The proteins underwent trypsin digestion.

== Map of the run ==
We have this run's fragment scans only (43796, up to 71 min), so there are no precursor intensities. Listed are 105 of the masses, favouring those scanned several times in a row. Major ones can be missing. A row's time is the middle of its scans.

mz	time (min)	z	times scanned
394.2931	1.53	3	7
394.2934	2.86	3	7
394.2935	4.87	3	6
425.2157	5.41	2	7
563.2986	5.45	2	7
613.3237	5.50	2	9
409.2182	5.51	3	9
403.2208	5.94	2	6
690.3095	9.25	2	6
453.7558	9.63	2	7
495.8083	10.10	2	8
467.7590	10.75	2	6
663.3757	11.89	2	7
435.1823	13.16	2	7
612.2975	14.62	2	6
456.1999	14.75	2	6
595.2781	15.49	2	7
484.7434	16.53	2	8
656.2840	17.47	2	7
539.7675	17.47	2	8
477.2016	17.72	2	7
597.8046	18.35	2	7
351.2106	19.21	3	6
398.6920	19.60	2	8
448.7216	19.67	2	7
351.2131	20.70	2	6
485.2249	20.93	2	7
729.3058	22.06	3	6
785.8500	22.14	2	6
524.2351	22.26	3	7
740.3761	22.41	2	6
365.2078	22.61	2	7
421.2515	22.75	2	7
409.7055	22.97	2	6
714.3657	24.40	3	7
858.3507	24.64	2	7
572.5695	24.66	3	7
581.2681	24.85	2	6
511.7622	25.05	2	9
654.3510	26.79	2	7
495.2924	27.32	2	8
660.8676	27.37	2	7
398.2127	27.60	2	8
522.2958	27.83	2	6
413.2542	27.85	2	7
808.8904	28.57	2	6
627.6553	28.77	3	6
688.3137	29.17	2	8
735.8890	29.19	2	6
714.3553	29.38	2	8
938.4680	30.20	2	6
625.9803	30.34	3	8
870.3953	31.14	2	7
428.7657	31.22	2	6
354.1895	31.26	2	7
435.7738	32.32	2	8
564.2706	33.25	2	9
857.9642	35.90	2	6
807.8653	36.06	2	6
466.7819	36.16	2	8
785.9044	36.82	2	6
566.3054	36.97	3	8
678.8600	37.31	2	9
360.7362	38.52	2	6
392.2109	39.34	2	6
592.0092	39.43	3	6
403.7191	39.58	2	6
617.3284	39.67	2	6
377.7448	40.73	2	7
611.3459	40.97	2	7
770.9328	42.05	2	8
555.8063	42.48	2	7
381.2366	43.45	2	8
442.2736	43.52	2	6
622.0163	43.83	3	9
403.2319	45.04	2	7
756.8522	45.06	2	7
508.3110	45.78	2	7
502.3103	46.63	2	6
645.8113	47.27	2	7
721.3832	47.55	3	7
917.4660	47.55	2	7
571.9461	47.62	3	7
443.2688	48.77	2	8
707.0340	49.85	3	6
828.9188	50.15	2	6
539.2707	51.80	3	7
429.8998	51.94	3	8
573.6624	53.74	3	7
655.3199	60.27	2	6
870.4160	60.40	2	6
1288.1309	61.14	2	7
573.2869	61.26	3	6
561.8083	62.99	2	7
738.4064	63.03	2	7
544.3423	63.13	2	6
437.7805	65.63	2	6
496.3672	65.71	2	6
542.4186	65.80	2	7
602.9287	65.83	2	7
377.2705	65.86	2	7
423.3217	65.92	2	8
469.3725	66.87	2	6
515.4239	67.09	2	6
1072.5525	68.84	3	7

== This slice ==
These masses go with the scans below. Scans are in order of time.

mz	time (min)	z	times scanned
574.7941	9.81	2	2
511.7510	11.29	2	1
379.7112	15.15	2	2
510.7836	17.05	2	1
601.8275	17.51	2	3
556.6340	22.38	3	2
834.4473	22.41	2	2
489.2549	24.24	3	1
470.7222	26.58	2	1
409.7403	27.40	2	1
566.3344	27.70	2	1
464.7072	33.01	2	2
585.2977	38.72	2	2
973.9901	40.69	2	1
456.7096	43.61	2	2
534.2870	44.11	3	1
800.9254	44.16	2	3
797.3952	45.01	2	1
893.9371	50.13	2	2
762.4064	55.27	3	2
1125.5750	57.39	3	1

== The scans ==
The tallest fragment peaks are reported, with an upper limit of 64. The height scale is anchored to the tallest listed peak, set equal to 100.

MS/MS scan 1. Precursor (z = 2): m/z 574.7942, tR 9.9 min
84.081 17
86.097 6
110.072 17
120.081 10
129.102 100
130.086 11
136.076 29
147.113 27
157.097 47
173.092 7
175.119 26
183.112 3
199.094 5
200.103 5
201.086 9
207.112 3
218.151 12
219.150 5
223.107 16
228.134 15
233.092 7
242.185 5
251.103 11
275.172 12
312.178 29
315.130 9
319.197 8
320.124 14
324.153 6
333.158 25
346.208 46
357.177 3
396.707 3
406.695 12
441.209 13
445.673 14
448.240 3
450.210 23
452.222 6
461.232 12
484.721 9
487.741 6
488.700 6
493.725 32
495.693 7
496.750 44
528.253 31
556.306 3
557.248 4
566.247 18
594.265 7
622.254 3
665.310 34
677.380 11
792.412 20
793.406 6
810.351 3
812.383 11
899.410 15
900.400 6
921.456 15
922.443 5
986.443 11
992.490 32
Top candidate: GVAEDTKETAK (confident, 99%)
Peak assignments:
- y(1), 147.11
- y(2), 218.15
- y(3), 319.20
- y(4), 448.24
- y(6), 677.38
- y(7), 792.41
- y(7)^2, 396.71
- y(8), 921.46
- y(8)^2, 461.23
- y(9), 992.49
- y(9)^2, 496.75
- b(2), 157.10
- b(3), 228.13
- b(4), 357.18
- y(1)-NH3, 130.09
- y(8)-H2O^2, 452.22
- y(9)-H2O^2, 487.74
- b(8)-H2O, 812.38
- b(8)-H2O^2, 406.70
- a(2), 129.10
- int. TA, 173.09
- int. AE, 201.09
- immonium K-NH3, 84.08

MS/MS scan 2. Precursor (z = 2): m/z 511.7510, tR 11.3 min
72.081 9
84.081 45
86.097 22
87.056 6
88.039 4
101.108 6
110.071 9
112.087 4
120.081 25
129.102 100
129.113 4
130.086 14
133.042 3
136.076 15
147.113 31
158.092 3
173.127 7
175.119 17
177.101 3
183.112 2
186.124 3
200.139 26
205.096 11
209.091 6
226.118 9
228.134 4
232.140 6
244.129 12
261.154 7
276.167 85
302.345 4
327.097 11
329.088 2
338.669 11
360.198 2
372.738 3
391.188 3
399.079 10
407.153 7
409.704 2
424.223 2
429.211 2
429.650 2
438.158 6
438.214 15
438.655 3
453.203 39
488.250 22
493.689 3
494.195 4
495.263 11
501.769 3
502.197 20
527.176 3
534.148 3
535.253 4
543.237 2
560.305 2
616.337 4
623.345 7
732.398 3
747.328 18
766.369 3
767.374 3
Top candidate: FGSDKPDTR (confident, 99%)
Peak assignments:
- y(1), 175.12
- y(2), 276.17
- y(3), 391.19
- y(4), 488.25
- y(5), 616.34
- y(7)^2, 409.70
- y(8)^2, 438.21
- b(2), 205.10
- b(4), 407.15
- b(5), 535.25
- b(7), 747.33
- y(1)-NH3, 158.09
- y(8)-H2O^2, 429.21
- a(2), 177.10
- immonium K-NH3, 84.08
- immonium D, 88.04
- immonium K, 101.11
- immonium R-NH3, 112.09
- immonium F, 120.08
- immonium R, 129.11

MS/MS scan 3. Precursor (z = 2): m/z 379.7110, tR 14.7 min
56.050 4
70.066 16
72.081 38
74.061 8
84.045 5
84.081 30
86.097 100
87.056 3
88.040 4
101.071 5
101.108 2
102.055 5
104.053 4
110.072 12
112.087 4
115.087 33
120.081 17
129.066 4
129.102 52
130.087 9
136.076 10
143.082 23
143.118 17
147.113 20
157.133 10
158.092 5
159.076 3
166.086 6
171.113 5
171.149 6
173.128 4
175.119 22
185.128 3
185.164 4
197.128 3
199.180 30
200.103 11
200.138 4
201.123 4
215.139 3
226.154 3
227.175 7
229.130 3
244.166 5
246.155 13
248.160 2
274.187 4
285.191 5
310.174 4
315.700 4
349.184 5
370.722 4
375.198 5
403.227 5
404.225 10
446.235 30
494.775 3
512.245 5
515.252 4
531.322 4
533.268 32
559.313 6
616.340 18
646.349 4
Top candidate: AAGIAEAR (confident, 99%)
Peak assignments:
- y(1), 175.12
- y(2), 246.16
- y(3), 375.20
- y(4), 446.24
- y(5), 559.31
- y(6), 616.34
- b(2), 143.08
- b(3), 200.10
- y(1)-NH3, 158.09
- y(2)-NH3, 229.13
- a(2), 115.09
- immonium E-H2O, 84.05
- immonium L/I, 86.10
- immonium E, 102.06
- immonium R-NH3, 112.09

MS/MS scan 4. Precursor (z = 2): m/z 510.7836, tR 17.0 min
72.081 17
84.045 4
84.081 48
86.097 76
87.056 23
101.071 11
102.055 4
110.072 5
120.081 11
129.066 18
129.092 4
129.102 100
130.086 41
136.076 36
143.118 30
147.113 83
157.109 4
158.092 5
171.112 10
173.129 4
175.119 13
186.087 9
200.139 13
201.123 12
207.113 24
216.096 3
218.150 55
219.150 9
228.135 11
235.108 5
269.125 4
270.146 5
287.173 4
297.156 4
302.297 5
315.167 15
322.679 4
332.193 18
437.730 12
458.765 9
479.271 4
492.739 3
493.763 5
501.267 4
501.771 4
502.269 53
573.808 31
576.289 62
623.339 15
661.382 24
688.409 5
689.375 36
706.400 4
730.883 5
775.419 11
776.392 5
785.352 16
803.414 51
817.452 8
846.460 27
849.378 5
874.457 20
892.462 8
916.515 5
Top candidate: RGFTNINAK (confident, 98%)
Peak assignments:
- y(1), 147.11
- y(2), 218.15
- y(3), 332.19
- b(5), 576.29
- b(6), 689.38
- b(7), 803.41
- b(8), 874.46
- b(8)^2, 437.73
- y(1)-H2O, 129.10
- y(1)-NH3, 130.09
- y(2)-H2O, 200.14
- y(2)-NH3, 201.12
- y(3)-NH3, 315.17
- a(6), 661.38
- a(7), 775.42
- a(8), 846.46
- prec-NH3^2, 502.27
- int. NA-CO, 158.09
- int. NA, 186.09
- int. TN, 216.10
- int. NI, 228.14
- immonium K-NH3, 84.08
- immonium L/I, 86.10
- immonium N, 87.06
- immonium F, 120.08

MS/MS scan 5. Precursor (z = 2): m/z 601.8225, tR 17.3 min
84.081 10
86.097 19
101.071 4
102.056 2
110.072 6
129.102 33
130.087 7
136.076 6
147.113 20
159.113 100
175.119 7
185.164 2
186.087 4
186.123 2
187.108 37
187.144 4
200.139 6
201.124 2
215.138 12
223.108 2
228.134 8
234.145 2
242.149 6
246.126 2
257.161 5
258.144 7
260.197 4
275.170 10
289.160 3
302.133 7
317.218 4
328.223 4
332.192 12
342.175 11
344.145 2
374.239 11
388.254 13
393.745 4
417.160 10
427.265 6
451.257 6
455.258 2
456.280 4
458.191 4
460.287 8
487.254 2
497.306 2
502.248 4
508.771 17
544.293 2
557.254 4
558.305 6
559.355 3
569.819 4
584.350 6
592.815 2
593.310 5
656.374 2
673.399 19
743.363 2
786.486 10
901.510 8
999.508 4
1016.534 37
Top candidate: SVDDINVKGQK (confident, 99%)
Peak assignments:
- y(1), 147.11
- y(2), 275.17
- y(3), 332.19
- y(4), 460.29
- y(5), 559.36
- y(6), 673.40
- y(7), 786.49
- y(7)^2, 393.75
- y(8), 901.51
- y(8)^2, 451.26
- y(9), 1016.53
- y(9)^2, 508.77
- y(10)^2, 558.31
- b(2), 187.11
- b(3), 302.13
- b(4), 417.16
- y(1)-H2O, 129.10
- y(1)-NH3, 130.09
- y(2)-H2O, 257.16
- y(2)-NH3, 258.14
- y(6)-NH3, 656.37
- y(9)-NH3, 999.51
- a(2), 159.11
- prec-H2O^2, 592.82
- prec-NH3^2, 593.31
- int. GQ, 186.09
- int. KG, 186.12
- int. IN-CO, 200.14
- int. IN, 228.13
- int. DDI, 344.15
- int. DDIN, 458.19
- immonium K-NH3, 84.08
- immonium L/I, 86.10
- immonium Q, 101.07

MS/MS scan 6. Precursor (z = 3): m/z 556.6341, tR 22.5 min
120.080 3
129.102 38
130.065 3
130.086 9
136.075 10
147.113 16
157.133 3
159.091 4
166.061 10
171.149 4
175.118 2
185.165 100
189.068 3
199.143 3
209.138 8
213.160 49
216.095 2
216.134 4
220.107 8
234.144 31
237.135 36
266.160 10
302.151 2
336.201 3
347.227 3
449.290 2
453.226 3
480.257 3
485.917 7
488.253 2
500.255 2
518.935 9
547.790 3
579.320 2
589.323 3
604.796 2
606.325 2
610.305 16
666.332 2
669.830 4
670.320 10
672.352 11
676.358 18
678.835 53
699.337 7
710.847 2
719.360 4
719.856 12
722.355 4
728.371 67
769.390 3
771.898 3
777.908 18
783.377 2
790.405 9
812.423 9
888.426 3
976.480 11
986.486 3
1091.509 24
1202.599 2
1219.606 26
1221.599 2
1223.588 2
Top candidate: IVVHKDWNSNQISK (confident, 99%)
Peak assignments:
- y(1), 147.11
- y(2), 234.14
- y(3), 347.23
- y(5), 589.32
- y(6), 676.36
- y(7), 790.41
- y(8), 976.48
- y(9), 1091.51
- y(10), 1219.61
- y(10)^2, 610.31
- y(11)^2, 678.84
- y(12)^2, 728.37
- y(12)^3, 485.92
- y(13)^2, 777.91
- y(13)^3, 518.94
- b(2), 213.16
- b(4), 449.29
- y(1)-H2O, 129.10
- y(1)-NH3, 130.09
- y(2)-H2O, 216.13
- y(11)-H2O^2, 669.83
- y(11)-NH3^2, 670.32
- y(12)-H2O^2, 719.36
- y(12)-NH3^2, 719.86
- y(13)-NH3^2, 769.39
- b(8)-NH3^2, 488.25
- a(2), 185.17
- int. VV-CO, 171.15
- int. VV, 199.14
- int. VH-CO, 209.14
- int. VH, 237.14
- int. HK, 266.16
- int. VVH, 336.20
- int. VHKD, 480.26
- immonium W, 159.09

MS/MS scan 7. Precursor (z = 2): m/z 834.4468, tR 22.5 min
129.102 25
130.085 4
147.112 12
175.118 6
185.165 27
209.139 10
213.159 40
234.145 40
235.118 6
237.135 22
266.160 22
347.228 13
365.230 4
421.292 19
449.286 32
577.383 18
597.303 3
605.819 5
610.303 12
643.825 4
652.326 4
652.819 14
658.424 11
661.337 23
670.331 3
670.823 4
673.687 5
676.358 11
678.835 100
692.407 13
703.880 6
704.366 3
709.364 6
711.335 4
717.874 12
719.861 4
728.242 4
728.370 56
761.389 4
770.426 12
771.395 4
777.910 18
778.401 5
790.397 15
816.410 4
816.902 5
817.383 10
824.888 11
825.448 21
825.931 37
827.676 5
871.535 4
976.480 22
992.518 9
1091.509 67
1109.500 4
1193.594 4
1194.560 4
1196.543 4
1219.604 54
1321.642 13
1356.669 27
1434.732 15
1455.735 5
Same neutral mass as scan 6, in a different charge state and at about the same time. Recurring here: scan 6's y(7), y(8), y(9), y(10), y(10)^2, y(11)^2, y(12)^2 and y(13)^2.
Top candidate: IVVHKDWNSNQISK (confident, 99%)
Peak assignments:
- y(1), 147.11
- y(2), 234.15
- y(3), 347.23
- y(6), 676.36
- y(7), 790.40
- y(8), 976.48
- y(9), 1091.51
- y(10), 1219.60
- y(10)^2, 610.30
- y(11), 1356.67
- y(11)^2, 678.84
- y(12), 1455.74
- y(12)^2, 728.37
- y(13)^2, 777.91
- b(2), 213.16
- b(4), 449.29
- b(5), 577.38
- b(6), 692.41
- b(8), 992.52
- b(10), 1193.59
- b(10)^2, 597.30
- b(11), 1321.64
- b(11)^2, 661.34
- b(12), 1434.73
- b(12)^2, 717.87
- b(13)^2, 761.39
- y(1)-H2O, 129.10
- y(1)-NH3, 130.09
- y(11)-NH3^2, 670.33
- y(12)-NH3^2, 719.86
- b(11)-H2O^2, 652.33
- b(11)-NH3^2, 652.82
- b(12)-NH3^2, 709.36
- a(2), 185.17
- a(4), 421.29
- prec-H2O^2, 825.45
- prec-NH3^2, 825.93
- int. VH-CO, 209.14
- int. VH, 237.14
- int. HK, 266.16
- int. VHK, 365.23

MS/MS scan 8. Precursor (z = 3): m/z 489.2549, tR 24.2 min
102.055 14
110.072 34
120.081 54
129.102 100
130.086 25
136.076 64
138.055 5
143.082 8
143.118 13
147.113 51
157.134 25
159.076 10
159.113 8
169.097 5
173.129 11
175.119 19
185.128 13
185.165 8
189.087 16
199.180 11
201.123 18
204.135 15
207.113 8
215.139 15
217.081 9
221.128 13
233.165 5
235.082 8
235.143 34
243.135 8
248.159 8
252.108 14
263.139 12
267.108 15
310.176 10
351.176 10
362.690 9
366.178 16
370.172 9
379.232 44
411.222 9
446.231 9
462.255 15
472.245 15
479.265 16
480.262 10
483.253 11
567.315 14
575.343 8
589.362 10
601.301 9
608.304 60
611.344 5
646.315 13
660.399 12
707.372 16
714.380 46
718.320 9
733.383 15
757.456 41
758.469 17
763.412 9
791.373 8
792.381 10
Top candidate: KTHNDGVFGVYTK (likely, 80%)
Peak assignments:
- y(1), 147.11
- y(2), 248.16
- y(3), 411.22
- y(5), 567.32
- y(6), 714.38
- y(1)-H2O, 129.10
- y(1)-NH3, 130.09
- prec-H2O^3, 483.25
- immonium H, 110.07
- immonium F, 120.08
- immonium Y, 136.08

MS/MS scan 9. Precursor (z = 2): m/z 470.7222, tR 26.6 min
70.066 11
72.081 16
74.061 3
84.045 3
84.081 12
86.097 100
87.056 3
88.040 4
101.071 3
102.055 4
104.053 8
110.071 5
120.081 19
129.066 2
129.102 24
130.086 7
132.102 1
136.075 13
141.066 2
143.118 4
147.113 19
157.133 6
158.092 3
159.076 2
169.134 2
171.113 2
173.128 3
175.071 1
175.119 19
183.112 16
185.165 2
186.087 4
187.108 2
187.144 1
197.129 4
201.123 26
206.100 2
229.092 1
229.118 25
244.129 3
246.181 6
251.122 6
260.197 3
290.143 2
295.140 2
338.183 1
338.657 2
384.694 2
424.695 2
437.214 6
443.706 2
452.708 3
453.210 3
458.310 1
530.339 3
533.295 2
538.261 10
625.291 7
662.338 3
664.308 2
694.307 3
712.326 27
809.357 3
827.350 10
Top candidate: LDSSTFDR (confident, 99%)
Peak assignments:
- y(1), 175.12
- y(2), 290.14
- y(3), 437.21
- y(4), 538.26
- y(5), 625.29
- y(6), 712.33
- y(7), 827.35
- b(2), 229.12
- y(1)-NH3, 158.09
- y(6)-H2O, 694.31
- a(2), 201.12
- int. SS, 175.07
- immonium T, 74.06
- immonium L/I, 86.10
- immonium D, 88.04
- immonium F, 120.08

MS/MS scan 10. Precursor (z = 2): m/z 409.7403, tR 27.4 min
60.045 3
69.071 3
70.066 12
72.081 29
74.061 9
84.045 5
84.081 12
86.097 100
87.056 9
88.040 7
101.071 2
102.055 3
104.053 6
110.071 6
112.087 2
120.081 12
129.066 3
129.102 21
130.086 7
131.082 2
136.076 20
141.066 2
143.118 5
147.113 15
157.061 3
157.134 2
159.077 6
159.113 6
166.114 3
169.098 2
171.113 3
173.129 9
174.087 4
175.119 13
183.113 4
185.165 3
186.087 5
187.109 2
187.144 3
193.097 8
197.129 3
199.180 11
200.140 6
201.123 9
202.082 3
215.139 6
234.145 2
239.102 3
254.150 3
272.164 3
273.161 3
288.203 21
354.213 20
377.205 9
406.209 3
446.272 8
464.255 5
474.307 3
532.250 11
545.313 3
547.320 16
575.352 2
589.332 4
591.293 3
Top candidate: TGITGLTR (possible, 45%)
Peak assignments:
- y(1), 175.12
- y(4), 446.27
- y(5), 547.32
- b(2), 159.08
- b(3), 272.16
- b(2)-H2O, 141.07
- b(3)-H2O, 254.15
- a(1), 74.06
- a(2), 131.08
- immonium L/I, 86.10
- immonium R-NH3, 112.09

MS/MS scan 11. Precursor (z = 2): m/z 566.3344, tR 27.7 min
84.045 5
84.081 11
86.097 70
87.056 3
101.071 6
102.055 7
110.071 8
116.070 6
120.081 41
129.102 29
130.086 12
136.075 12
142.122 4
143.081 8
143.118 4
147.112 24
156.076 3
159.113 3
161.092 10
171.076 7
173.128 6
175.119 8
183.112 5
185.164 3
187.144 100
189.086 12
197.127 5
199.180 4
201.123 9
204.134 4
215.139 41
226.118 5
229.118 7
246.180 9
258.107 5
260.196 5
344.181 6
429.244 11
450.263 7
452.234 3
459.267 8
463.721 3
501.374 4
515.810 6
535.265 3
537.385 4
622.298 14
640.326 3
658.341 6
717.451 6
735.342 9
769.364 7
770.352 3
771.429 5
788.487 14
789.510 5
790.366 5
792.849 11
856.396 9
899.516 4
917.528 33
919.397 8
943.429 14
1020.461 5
Top candidate: TIEATDKILK (possible, 50%); alternatively TLEATDKILK (possible, 50%)
These differ only by I and L, which have the same mass.
Peak assignments for the leading candidate:
- y(1), 147.11
- y(2), 260.20
- y(4), 501.37
- y(6), 717.45
- y(7), 788.49
- y(8), 917.53
- y(8)^2, 459.27
- y(9)^2, 515.81
- b(2), 215.14
- b(3), 344.18
- y(1)-H2O, 129.10
- y(1)-NH3, 130.09
- y(8)-H2O, 899.52
- y(8)-H2O^2, 450.26
- b(2)-H2O, 197.13
- a(2), 187.14
- immonium E-H2O, 84.05
- immonium K-NH3, 84.08
- immonium L/I, 86.10
- immonium E, 102.06

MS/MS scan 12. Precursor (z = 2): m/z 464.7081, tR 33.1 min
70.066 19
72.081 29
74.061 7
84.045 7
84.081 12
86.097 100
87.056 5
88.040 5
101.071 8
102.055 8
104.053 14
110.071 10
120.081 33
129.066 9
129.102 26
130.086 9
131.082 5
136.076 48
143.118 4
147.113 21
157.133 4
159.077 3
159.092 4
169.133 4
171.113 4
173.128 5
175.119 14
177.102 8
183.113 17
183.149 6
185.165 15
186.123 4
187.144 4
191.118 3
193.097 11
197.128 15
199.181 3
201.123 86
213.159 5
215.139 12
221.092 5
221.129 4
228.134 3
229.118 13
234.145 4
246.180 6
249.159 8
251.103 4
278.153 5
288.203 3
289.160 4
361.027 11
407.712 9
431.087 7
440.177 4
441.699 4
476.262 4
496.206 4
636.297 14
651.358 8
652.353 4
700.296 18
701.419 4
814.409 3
Top candidate: DLGFDM[Oxidation]SK (confident, 98%)
Peak assignments:
- y(1), 147.11
- y(2), 234.15
- y(4), 496.21
- y(6), 700.30
- b(2), 229.12
- y(1)-H2O, 129.10
- y(1)-NH3, 130.09
- y(6)-CH4SO, 636.30
- a(1), 88.04
- a(2), 201.12
- int. LG-CO, 143.12
- int. LG, 171.11
- immonium K-NH3, 84.08
- immonium L/I, 86.10
- immonium M, 104.05
- immonium F, 120.08

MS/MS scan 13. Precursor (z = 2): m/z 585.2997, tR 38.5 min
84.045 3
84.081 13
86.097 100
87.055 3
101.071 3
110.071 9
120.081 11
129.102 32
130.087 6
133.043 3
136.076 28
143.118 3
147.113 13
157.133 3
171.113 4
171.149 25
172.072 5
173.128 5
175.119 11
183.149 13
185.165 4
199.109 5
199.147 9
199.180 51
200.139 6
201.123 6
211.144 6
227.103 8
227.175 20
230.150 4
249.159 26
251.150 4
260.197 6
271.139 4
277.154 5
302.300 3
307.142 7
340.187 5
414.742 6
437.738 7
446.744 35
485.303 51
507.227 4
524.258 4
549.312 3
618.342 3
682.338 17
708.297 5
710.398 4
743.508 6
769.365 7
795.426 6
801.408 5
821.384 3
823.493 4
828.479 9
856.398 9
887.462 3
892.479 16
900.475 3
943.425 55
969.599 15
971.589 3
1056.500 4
Top candidate: LLSSSSAYWR (confident, 99%)
Peak assignments:
- y(1), 175.12
- y(3), 524.26
- y(5), 682.34
- y(6), 769.37
- y(7), 856.40
- y(8), 943.43
- y(9), 1056.50
- b(2), 227.18
- y(3)-NH3, 507.23
- a(2), 199.18
- int. LS-CO, 173.13
- int. LS, 201.12
- immonium L/I, 86.10
- immonium Y, 136.08

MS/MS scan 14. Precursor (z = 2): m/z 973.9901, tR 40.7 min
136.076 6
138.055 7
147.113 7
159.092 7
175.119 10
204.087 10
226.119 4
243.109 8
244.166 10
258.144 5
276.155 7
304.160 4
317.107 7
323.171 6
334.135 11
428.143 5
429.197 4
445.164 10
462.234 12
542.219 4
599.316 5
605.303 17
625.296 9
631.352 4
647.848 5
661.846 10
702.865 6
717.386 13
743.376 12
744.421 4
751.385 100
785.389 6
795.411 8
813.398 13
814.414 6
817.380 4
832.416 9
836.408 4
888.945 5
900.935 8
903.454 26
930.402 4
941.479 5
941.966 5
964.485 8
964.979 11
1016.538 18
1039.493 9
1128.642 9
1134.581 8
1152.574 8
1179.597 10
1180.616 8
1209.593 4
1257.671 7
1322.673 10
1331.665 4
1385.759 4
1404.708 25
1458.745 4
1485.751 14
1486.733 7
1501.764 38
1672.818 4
Top candidate: VAHREGYPEIGLYWEK (confident, 99%)
Peak assignments:
- y(1), 147.11
- y(2), 276.16
- y(3), 462.23
- y(4), 625.30
- y(6), 795.41
- y(9), 1134.58
- y(14)^2, 888.95
- b(7), 813.40
- b(9), 1039.49
- b(10), 1152.57
- b(11), 1209.59
- b(11)^2, 605.30
- b(12), 1322.67
- b(12)^2, 661.85
- b(13), 1485.75
- b(13)^2, 743.38
- b(14)^2, 836.41
- b(15)^2, 900.94
- y(2)-H2O, 258.14
- prec-H2O^2, 964.98
- immonium Y, 136.08
- immonium W, 159.09

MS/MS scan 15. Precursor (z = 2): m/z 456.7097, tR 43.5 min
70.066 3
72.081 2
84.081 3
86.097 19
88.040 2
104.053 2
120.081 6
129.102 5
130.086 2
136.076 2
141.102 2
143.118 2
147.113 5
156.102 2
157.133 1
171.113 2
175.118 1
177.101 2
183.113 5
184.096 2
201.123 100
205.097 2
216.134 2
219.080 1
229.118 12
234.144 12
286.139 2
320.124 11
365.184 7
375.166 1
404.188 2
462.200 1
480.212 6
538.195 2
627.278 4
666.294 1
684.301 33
Relative to scan 12, the neutral mass is about 16.00 Da lighter. The peaks in common include that scan's b(2), y(1) and y(2). Shifted by that mass: scan 12's y(4) to 480.21, y(6) to 684.30.
Top candidate: DLGFDMSK (confident, 99%)
Peak assignments:
- y(1), 147.11
- y(2), 234.14
- y(3), 365.18
- y(4), 480.21
- y(5), 627.28
- y(6), 684.30
- b(2), 229.12
- b(3), 286.14
- y(1)-H2O, 129.10
- y(1)-NH3, 130.09
- y(2)-H2O, 216.13
- y(4)-H2O, 462.20
- y(6)-H2O, 666.29
- a(1), 88.04
- a(2), 201.12
- int. LG-CO, 143.12
- int. LG, 171.11
- int. GF-CO, 177.10
- int. GF, 205.10
- int. MS, 219.08
- int. GFD, 320.12
- immonium K-NH3, 84.08
- immonium L/I, 86.10
- immonium M, 104.05
- immonium F, 120.08

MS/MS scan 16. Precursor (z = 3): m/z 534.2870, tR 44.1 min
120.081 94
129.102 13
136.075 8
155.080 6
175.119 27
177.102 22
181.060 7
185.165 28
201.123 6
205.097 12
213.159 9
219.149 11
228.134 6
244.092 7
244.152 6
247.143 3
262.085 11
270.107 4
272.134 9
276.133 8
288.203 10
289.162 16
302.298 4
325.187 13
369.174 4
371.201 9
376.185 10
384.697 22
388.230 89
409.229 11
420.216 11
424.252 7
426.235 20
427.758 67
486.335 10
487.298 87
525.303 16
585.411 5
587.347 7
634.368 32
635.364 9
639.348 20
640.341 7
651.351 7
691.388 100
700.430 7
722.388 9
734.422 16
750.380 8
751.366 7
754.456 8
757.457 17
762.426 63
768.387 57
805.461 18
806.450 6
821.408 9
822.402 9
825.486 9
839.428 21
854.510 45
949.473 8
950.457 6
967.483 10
Top candidate: TPVQVNEAAGFVVNR (confident, 98%)
Peak assignments:
- y(1), 175.12
- y(2), 289.16
- y(3), 388.23
- y(4), 487.30
- y(4)^2, 244.15
- y(5), 634.37
- y(6), 691.39
- y(7), 762.43
- b(4), 426.24
- b(5), 525.30
- b(6), 639.35
- b(7), 768.39
- b(8), 839.43
- b(10), 967.48
- y(2)-NH3, 272.13
- y(3)-NH3, 371.20
- b(7)-H2O, 750.38
- b(7)-NH3, 751.37
- b(8)-H2O, 821.41
- b(8)-NH3, 822.40
- b(10)-H2O, 949.47
- b(10)-NH3, 950.46
- int. GF-CO, 177.10
- int. GF, 205.10
- int. FV-CO, 219.15
- int. VQ, 228.13
- int. NE, 244.09
- int. FV, 247.14
- int. AGF, 276.13
- int. PVQ, 325.19
- int. PVQV, 424.25
- immonium F, 120.08

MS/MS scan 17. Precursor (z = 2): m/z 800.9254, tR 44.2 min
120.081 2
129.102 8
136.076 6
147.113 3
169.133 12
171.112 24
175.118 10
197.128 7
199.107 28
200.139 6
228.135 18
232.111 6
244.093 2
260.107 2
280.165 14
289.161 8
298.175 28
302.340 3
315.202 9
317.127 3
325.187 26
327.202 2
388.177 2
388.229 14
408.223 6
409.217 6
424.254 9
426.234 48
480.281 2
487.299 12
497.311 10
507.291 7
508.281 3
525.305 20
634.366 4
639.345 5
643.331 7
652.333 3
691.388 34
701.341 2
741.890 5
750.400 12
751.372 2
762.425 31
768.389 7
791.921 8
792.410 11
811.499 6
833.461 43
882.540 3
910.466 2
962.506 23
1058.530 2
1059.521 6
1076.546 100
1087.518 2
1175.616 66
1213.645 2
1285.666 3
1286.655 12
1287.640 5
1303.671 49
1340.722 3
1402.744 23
The same neutral mass as scan 16, at another charge and at about the same time. The peaks in common include that scan's b(7), y(1), y(2), y(3), y(4), y(5), y(6) and y(7).
Top candidate: TPVQVNEAAGFVVNR (confident, 99%)
Peak assignments:
- y(1), 175.12
- y(2), 289.16
- y(3), 388.23
- y(4), 487.30
- y(5), 634.37
- y(6), 691.39
- y(7), 762.43
- y(8), 833.46
- y(9), 962.51
- y(10), 1076.55
- y(11), 1175.62
- y(12), 1303.67
- y(12)^2, 652.33
- y(13), 1402.74
- y(14)^2, 750.40
- b(2), 199.11
- b(3), 298.18
- b(4), 426.23
- b(5), 525.31
- b(6), 639.35
- b(7), 768.39
- b(9), 910.47
- y(10)-H2O, 1058.53
- y(10)-NH3, 1059.52
- y(12)-H2O, 1285.67
- y(12)-NH3, 1286.66
- y(12)-H2O^2, 643.33
- y(14)-NH3^2, 741.89
- b(3)-H2O, 280.17
- b(4)-H2O, 408.22
- b(5)-H2O, 507.29
- b(5)-NH3, 508.28
- a(2), 171.11
- a(5), 497.31
- prec-H2O^2, 791.92
- prec-NH3^2, 792.41
- int. PV-CO, 169.13
- int. PV, 197.13
- int. VQ-CO, 200.14
- int. VQ, 228.14
- int. NE, 244.09
- int. PVQ, 325.19
- int. VQV, 327.20
- int. PVQV, 424.25
- immonium F, 120.08

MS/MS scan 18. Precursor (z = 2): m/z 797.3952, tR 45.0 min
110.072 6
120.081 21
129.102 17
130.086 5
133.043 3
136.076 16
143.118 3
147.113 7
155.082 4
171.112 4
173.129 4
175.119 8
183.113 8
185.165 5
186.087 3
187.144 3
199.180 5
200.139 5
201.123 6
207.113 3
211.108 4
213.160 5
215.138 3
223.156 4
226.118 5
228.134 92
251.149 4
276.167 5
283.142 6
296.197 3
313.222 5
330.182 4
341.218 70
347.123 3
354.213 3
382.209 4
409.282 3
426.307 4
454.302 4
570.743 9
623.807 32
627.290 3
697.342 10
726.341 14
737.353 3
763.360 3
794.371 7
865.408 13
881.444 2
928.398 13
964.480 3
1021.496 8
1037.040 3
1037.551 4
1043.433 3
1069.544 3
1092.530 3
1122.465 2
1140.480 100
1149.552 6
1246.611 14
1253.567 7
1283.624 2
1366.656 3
Top candidate: VTFPGAGVAGIC[Carbamidomethyl]TSEK (probable, 90%)
Peak assignments:
- y(1), 147.11
- y(6), 737.35
- y(7), 794.37
- y(8), 865.41
- y(9), 964.48
- y(10), 1021.50
- y(11), 1092.53
- y(12), 1149.55
- y(13), 1246.61
- y(13)^2, 623.81
- y(14)^2, 697.34
- b(2), 201.12
- y(1)-H2O, 129.10
- y(1)-NH3, 130.09
- b(2)-H2O, 183.11
- b(3)-H2O, 330.18
- a(2), 173.13
- int. GAG, 186.09
- int. PGA, 226.12
- int. AGV, 228.13
- int. PGAG, 283.14
- int. VAGI, 341.22
- int. PGAGV, 382.21
- immonium F, 120.08
- immonium C(cam), 133.04

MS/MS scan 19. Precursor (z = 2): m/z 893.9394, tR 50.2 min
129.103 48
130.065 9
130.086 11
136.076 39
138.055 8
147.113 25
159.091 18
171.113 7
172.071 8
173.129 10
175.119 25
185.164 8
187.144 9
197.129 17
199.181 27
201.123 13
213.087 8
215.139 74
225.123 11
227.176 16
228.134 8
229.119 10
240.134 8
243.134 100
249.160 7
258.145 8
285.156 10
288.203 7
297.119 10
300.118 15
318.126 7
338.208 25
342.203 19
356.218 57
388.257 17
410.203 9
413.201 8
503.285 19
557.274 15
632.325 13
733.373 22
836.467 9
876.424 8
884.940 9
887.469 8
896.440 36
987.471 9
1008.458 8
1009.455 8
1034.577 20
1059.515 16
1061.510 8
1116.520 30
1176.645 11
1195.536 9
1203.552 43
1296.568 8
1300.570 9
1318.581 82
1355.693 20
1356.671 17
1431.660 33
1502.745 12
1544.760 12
Top candidate: EILIDSGYYTEDQIK (confident, 98%)
Peak assignments:
- y(1), 147.11
- y(3), 388.26
- y(4), 503.29
- y(5), 632.33
- y(6), 733.37
- y(7), 896.44
- y(9), 1116.52
- y(10), 1203.55
- y(11), 1318.58
- y(12), 1431.66
- y(13), 1544.76
- b(2), 243.13
- b(3), 356.22
- y(1)-H2O, 129.10
- y(1)-NH3, 130.09
- y(11)-H2O, 1300.57
- b(2)-H2O, 225.12
- b(3)-H2O, 338.21
- a(2), 215.14
- prec-H2O^2, 884.94
- int. IL-CO, 199.18
- int. ID-CO, 201.12
- int. IL, 227.18
- int. ID, 229.12
- int. LID, 342.20
- immonium Y, 136.08

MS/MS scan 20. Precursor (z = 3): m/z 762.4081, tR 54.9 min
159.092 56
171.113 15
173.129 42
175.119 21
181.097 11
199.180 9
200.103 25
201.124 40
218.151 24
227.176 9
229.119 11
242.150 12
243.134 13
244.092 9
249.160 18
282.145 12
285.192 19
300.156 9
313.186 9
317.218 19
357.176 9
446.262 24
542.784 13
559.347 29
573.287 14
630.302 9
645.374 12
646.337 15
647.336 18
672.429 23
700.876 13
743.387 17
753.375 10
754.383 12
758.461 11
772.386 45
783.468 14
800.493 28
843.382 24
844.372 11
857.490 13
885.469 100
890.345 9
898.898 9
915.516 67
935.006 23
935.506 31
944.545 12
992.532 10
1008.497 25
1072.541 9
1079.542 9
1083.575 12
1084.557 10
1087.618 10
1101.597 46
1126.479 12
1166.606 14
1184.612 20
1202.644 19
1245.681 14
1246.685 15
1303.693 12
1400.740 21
Top candidate: AAGLTDKDIPTTWDQLLEVAK (confident, 99%)
Peak assignments:
- y(2), 218.15
- y(3), 317.22
- y(4), 446.26
- y(5), 559.35
- y(6), 672.43
- y(7), 800.49
- y(8), 915.52
- y(9), 1101.60
- y(10), 1202.64
- y(11), 1303.69
- y(12), 1400.74
- y(12)^2, 700.88
- b(3), 200.10
- b(4), 313.19
- b(8), 772.39
- b(9), 885.47
- b(11), 1083.58
- b(12), 1184.61
- y(2)-NH3, 201.12
- y(7)-NH3, 783.47
- y(9)-NH3^2, 542.78
- b(12)-H2O, 1166.61
- a(4), 285.19
- int. GL, 171.11
- int. LL-CO, 199.18
- int. LL, 227.18
- int. DI, 229.12
- int. QL, 242.15
- int. LE, 243.13
- int. DQ, 244.09
- int. PTT-H2O, 282.15
- int. PTT, 300.16
- int. DQL, 357.18
- immonium W, 159.09

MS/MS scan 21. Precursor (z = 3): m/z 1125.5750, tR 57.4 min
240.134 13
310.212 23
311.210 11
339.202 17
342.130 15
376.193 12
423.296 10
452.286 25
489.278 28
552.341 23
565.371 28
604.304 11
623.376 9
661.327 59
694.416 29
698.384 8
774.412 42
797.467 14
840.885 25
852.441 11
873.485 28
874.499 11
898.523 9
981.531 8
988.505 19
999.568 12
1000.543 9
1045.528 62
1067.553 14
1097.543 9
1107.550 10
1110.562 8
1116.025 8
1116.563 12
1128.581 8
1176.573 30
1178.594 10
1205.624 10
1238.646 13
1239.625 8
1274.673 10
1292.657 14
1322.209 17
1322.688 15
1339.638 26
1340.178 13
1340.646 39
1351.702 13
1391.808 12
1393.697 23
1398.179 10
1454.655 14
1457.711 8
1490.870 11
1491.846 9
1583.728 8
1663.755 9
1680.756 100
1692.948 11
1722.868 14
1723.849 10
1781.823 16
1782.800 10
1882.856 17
Top candidate: AAPVLLEPIMKVEVTTPEDYMGDVIGDINSR via the M+2 peak (confident, 99%)
Peak assignments:
- y(3), 376.19
- y(4), 489.28
- y(5), 604.30
- y(6), 661.33
- y(7), 774.41
- y(8), 873.49
- y(9), 988.51
- y(10), 1045.53
- y(11), 1176.57
- y(12), 1339.64
- y(13), 1454.66
- y(14), 1583.73
- y(15), 1680.76
- y(15)^2, 840.89
- y(16), 1781.82
- y(17), 1882.86
- y(24)^2, 1340.18
- b(3), 240.13
- b(4), 339.20
- b(5), 452.29
- b(6), 565.37
- b(7), 694.42
- b(13), 1391.81
- b(14), 1490.87
- b(16), 1692.95
- y(15)-NH3, 1663.76
- b(12)-NH3^2, 623.38
- a(4), 311.21
- int. PVL, 310.21
- int. PED, 342.13
- int. PVLL, 423.30
- int. PVLLE, 552.34
- y(12) iso1, 1340.65

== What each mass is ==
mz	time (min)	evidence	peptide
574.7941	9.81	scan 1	GVAEDTKETAK
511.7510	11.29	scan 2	FGSDKPDTR
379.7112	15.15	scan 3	AAGIAEAR
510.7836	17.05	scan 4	RGFTNINAK
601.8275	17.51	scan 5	SVDDINVKGQK
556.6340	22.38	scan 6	IVVHKDWNSNQISK
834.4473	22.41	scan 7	IVVHKDWNSNQISK
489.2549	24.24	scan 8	KTHNDGVFGVYTK (uncertain)
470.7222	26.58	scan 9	LDSSTFDR
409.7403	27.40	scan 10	TGITGLTR (only a guess)
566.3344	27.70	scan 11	TIEATDKILK (I or L uncertain)
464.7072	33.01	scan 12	DLGFDM[Oxidation]SK
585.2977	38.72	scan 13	LLSSSSAYWR
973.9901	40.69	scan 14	VAHREGYPEIGLYWEK
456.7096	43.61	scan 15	DLGFDMSK
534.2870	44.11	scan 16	TPVQVNEAAGFVVNR
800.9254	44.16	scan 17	TPVQVNEAAGFVVNR
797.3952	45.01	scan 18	VTFPGAGVAGIC[Carbamidomethyl]TSEK
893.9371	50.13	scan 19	EILIDSGYYTEDQIK
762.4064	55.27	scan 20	AAGLTDKDIPTTWDQLLEVAK
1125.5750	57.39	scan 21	AAPVLLEPIMKVEVTTPEDYMGDVIGDINSR via the M+2 peak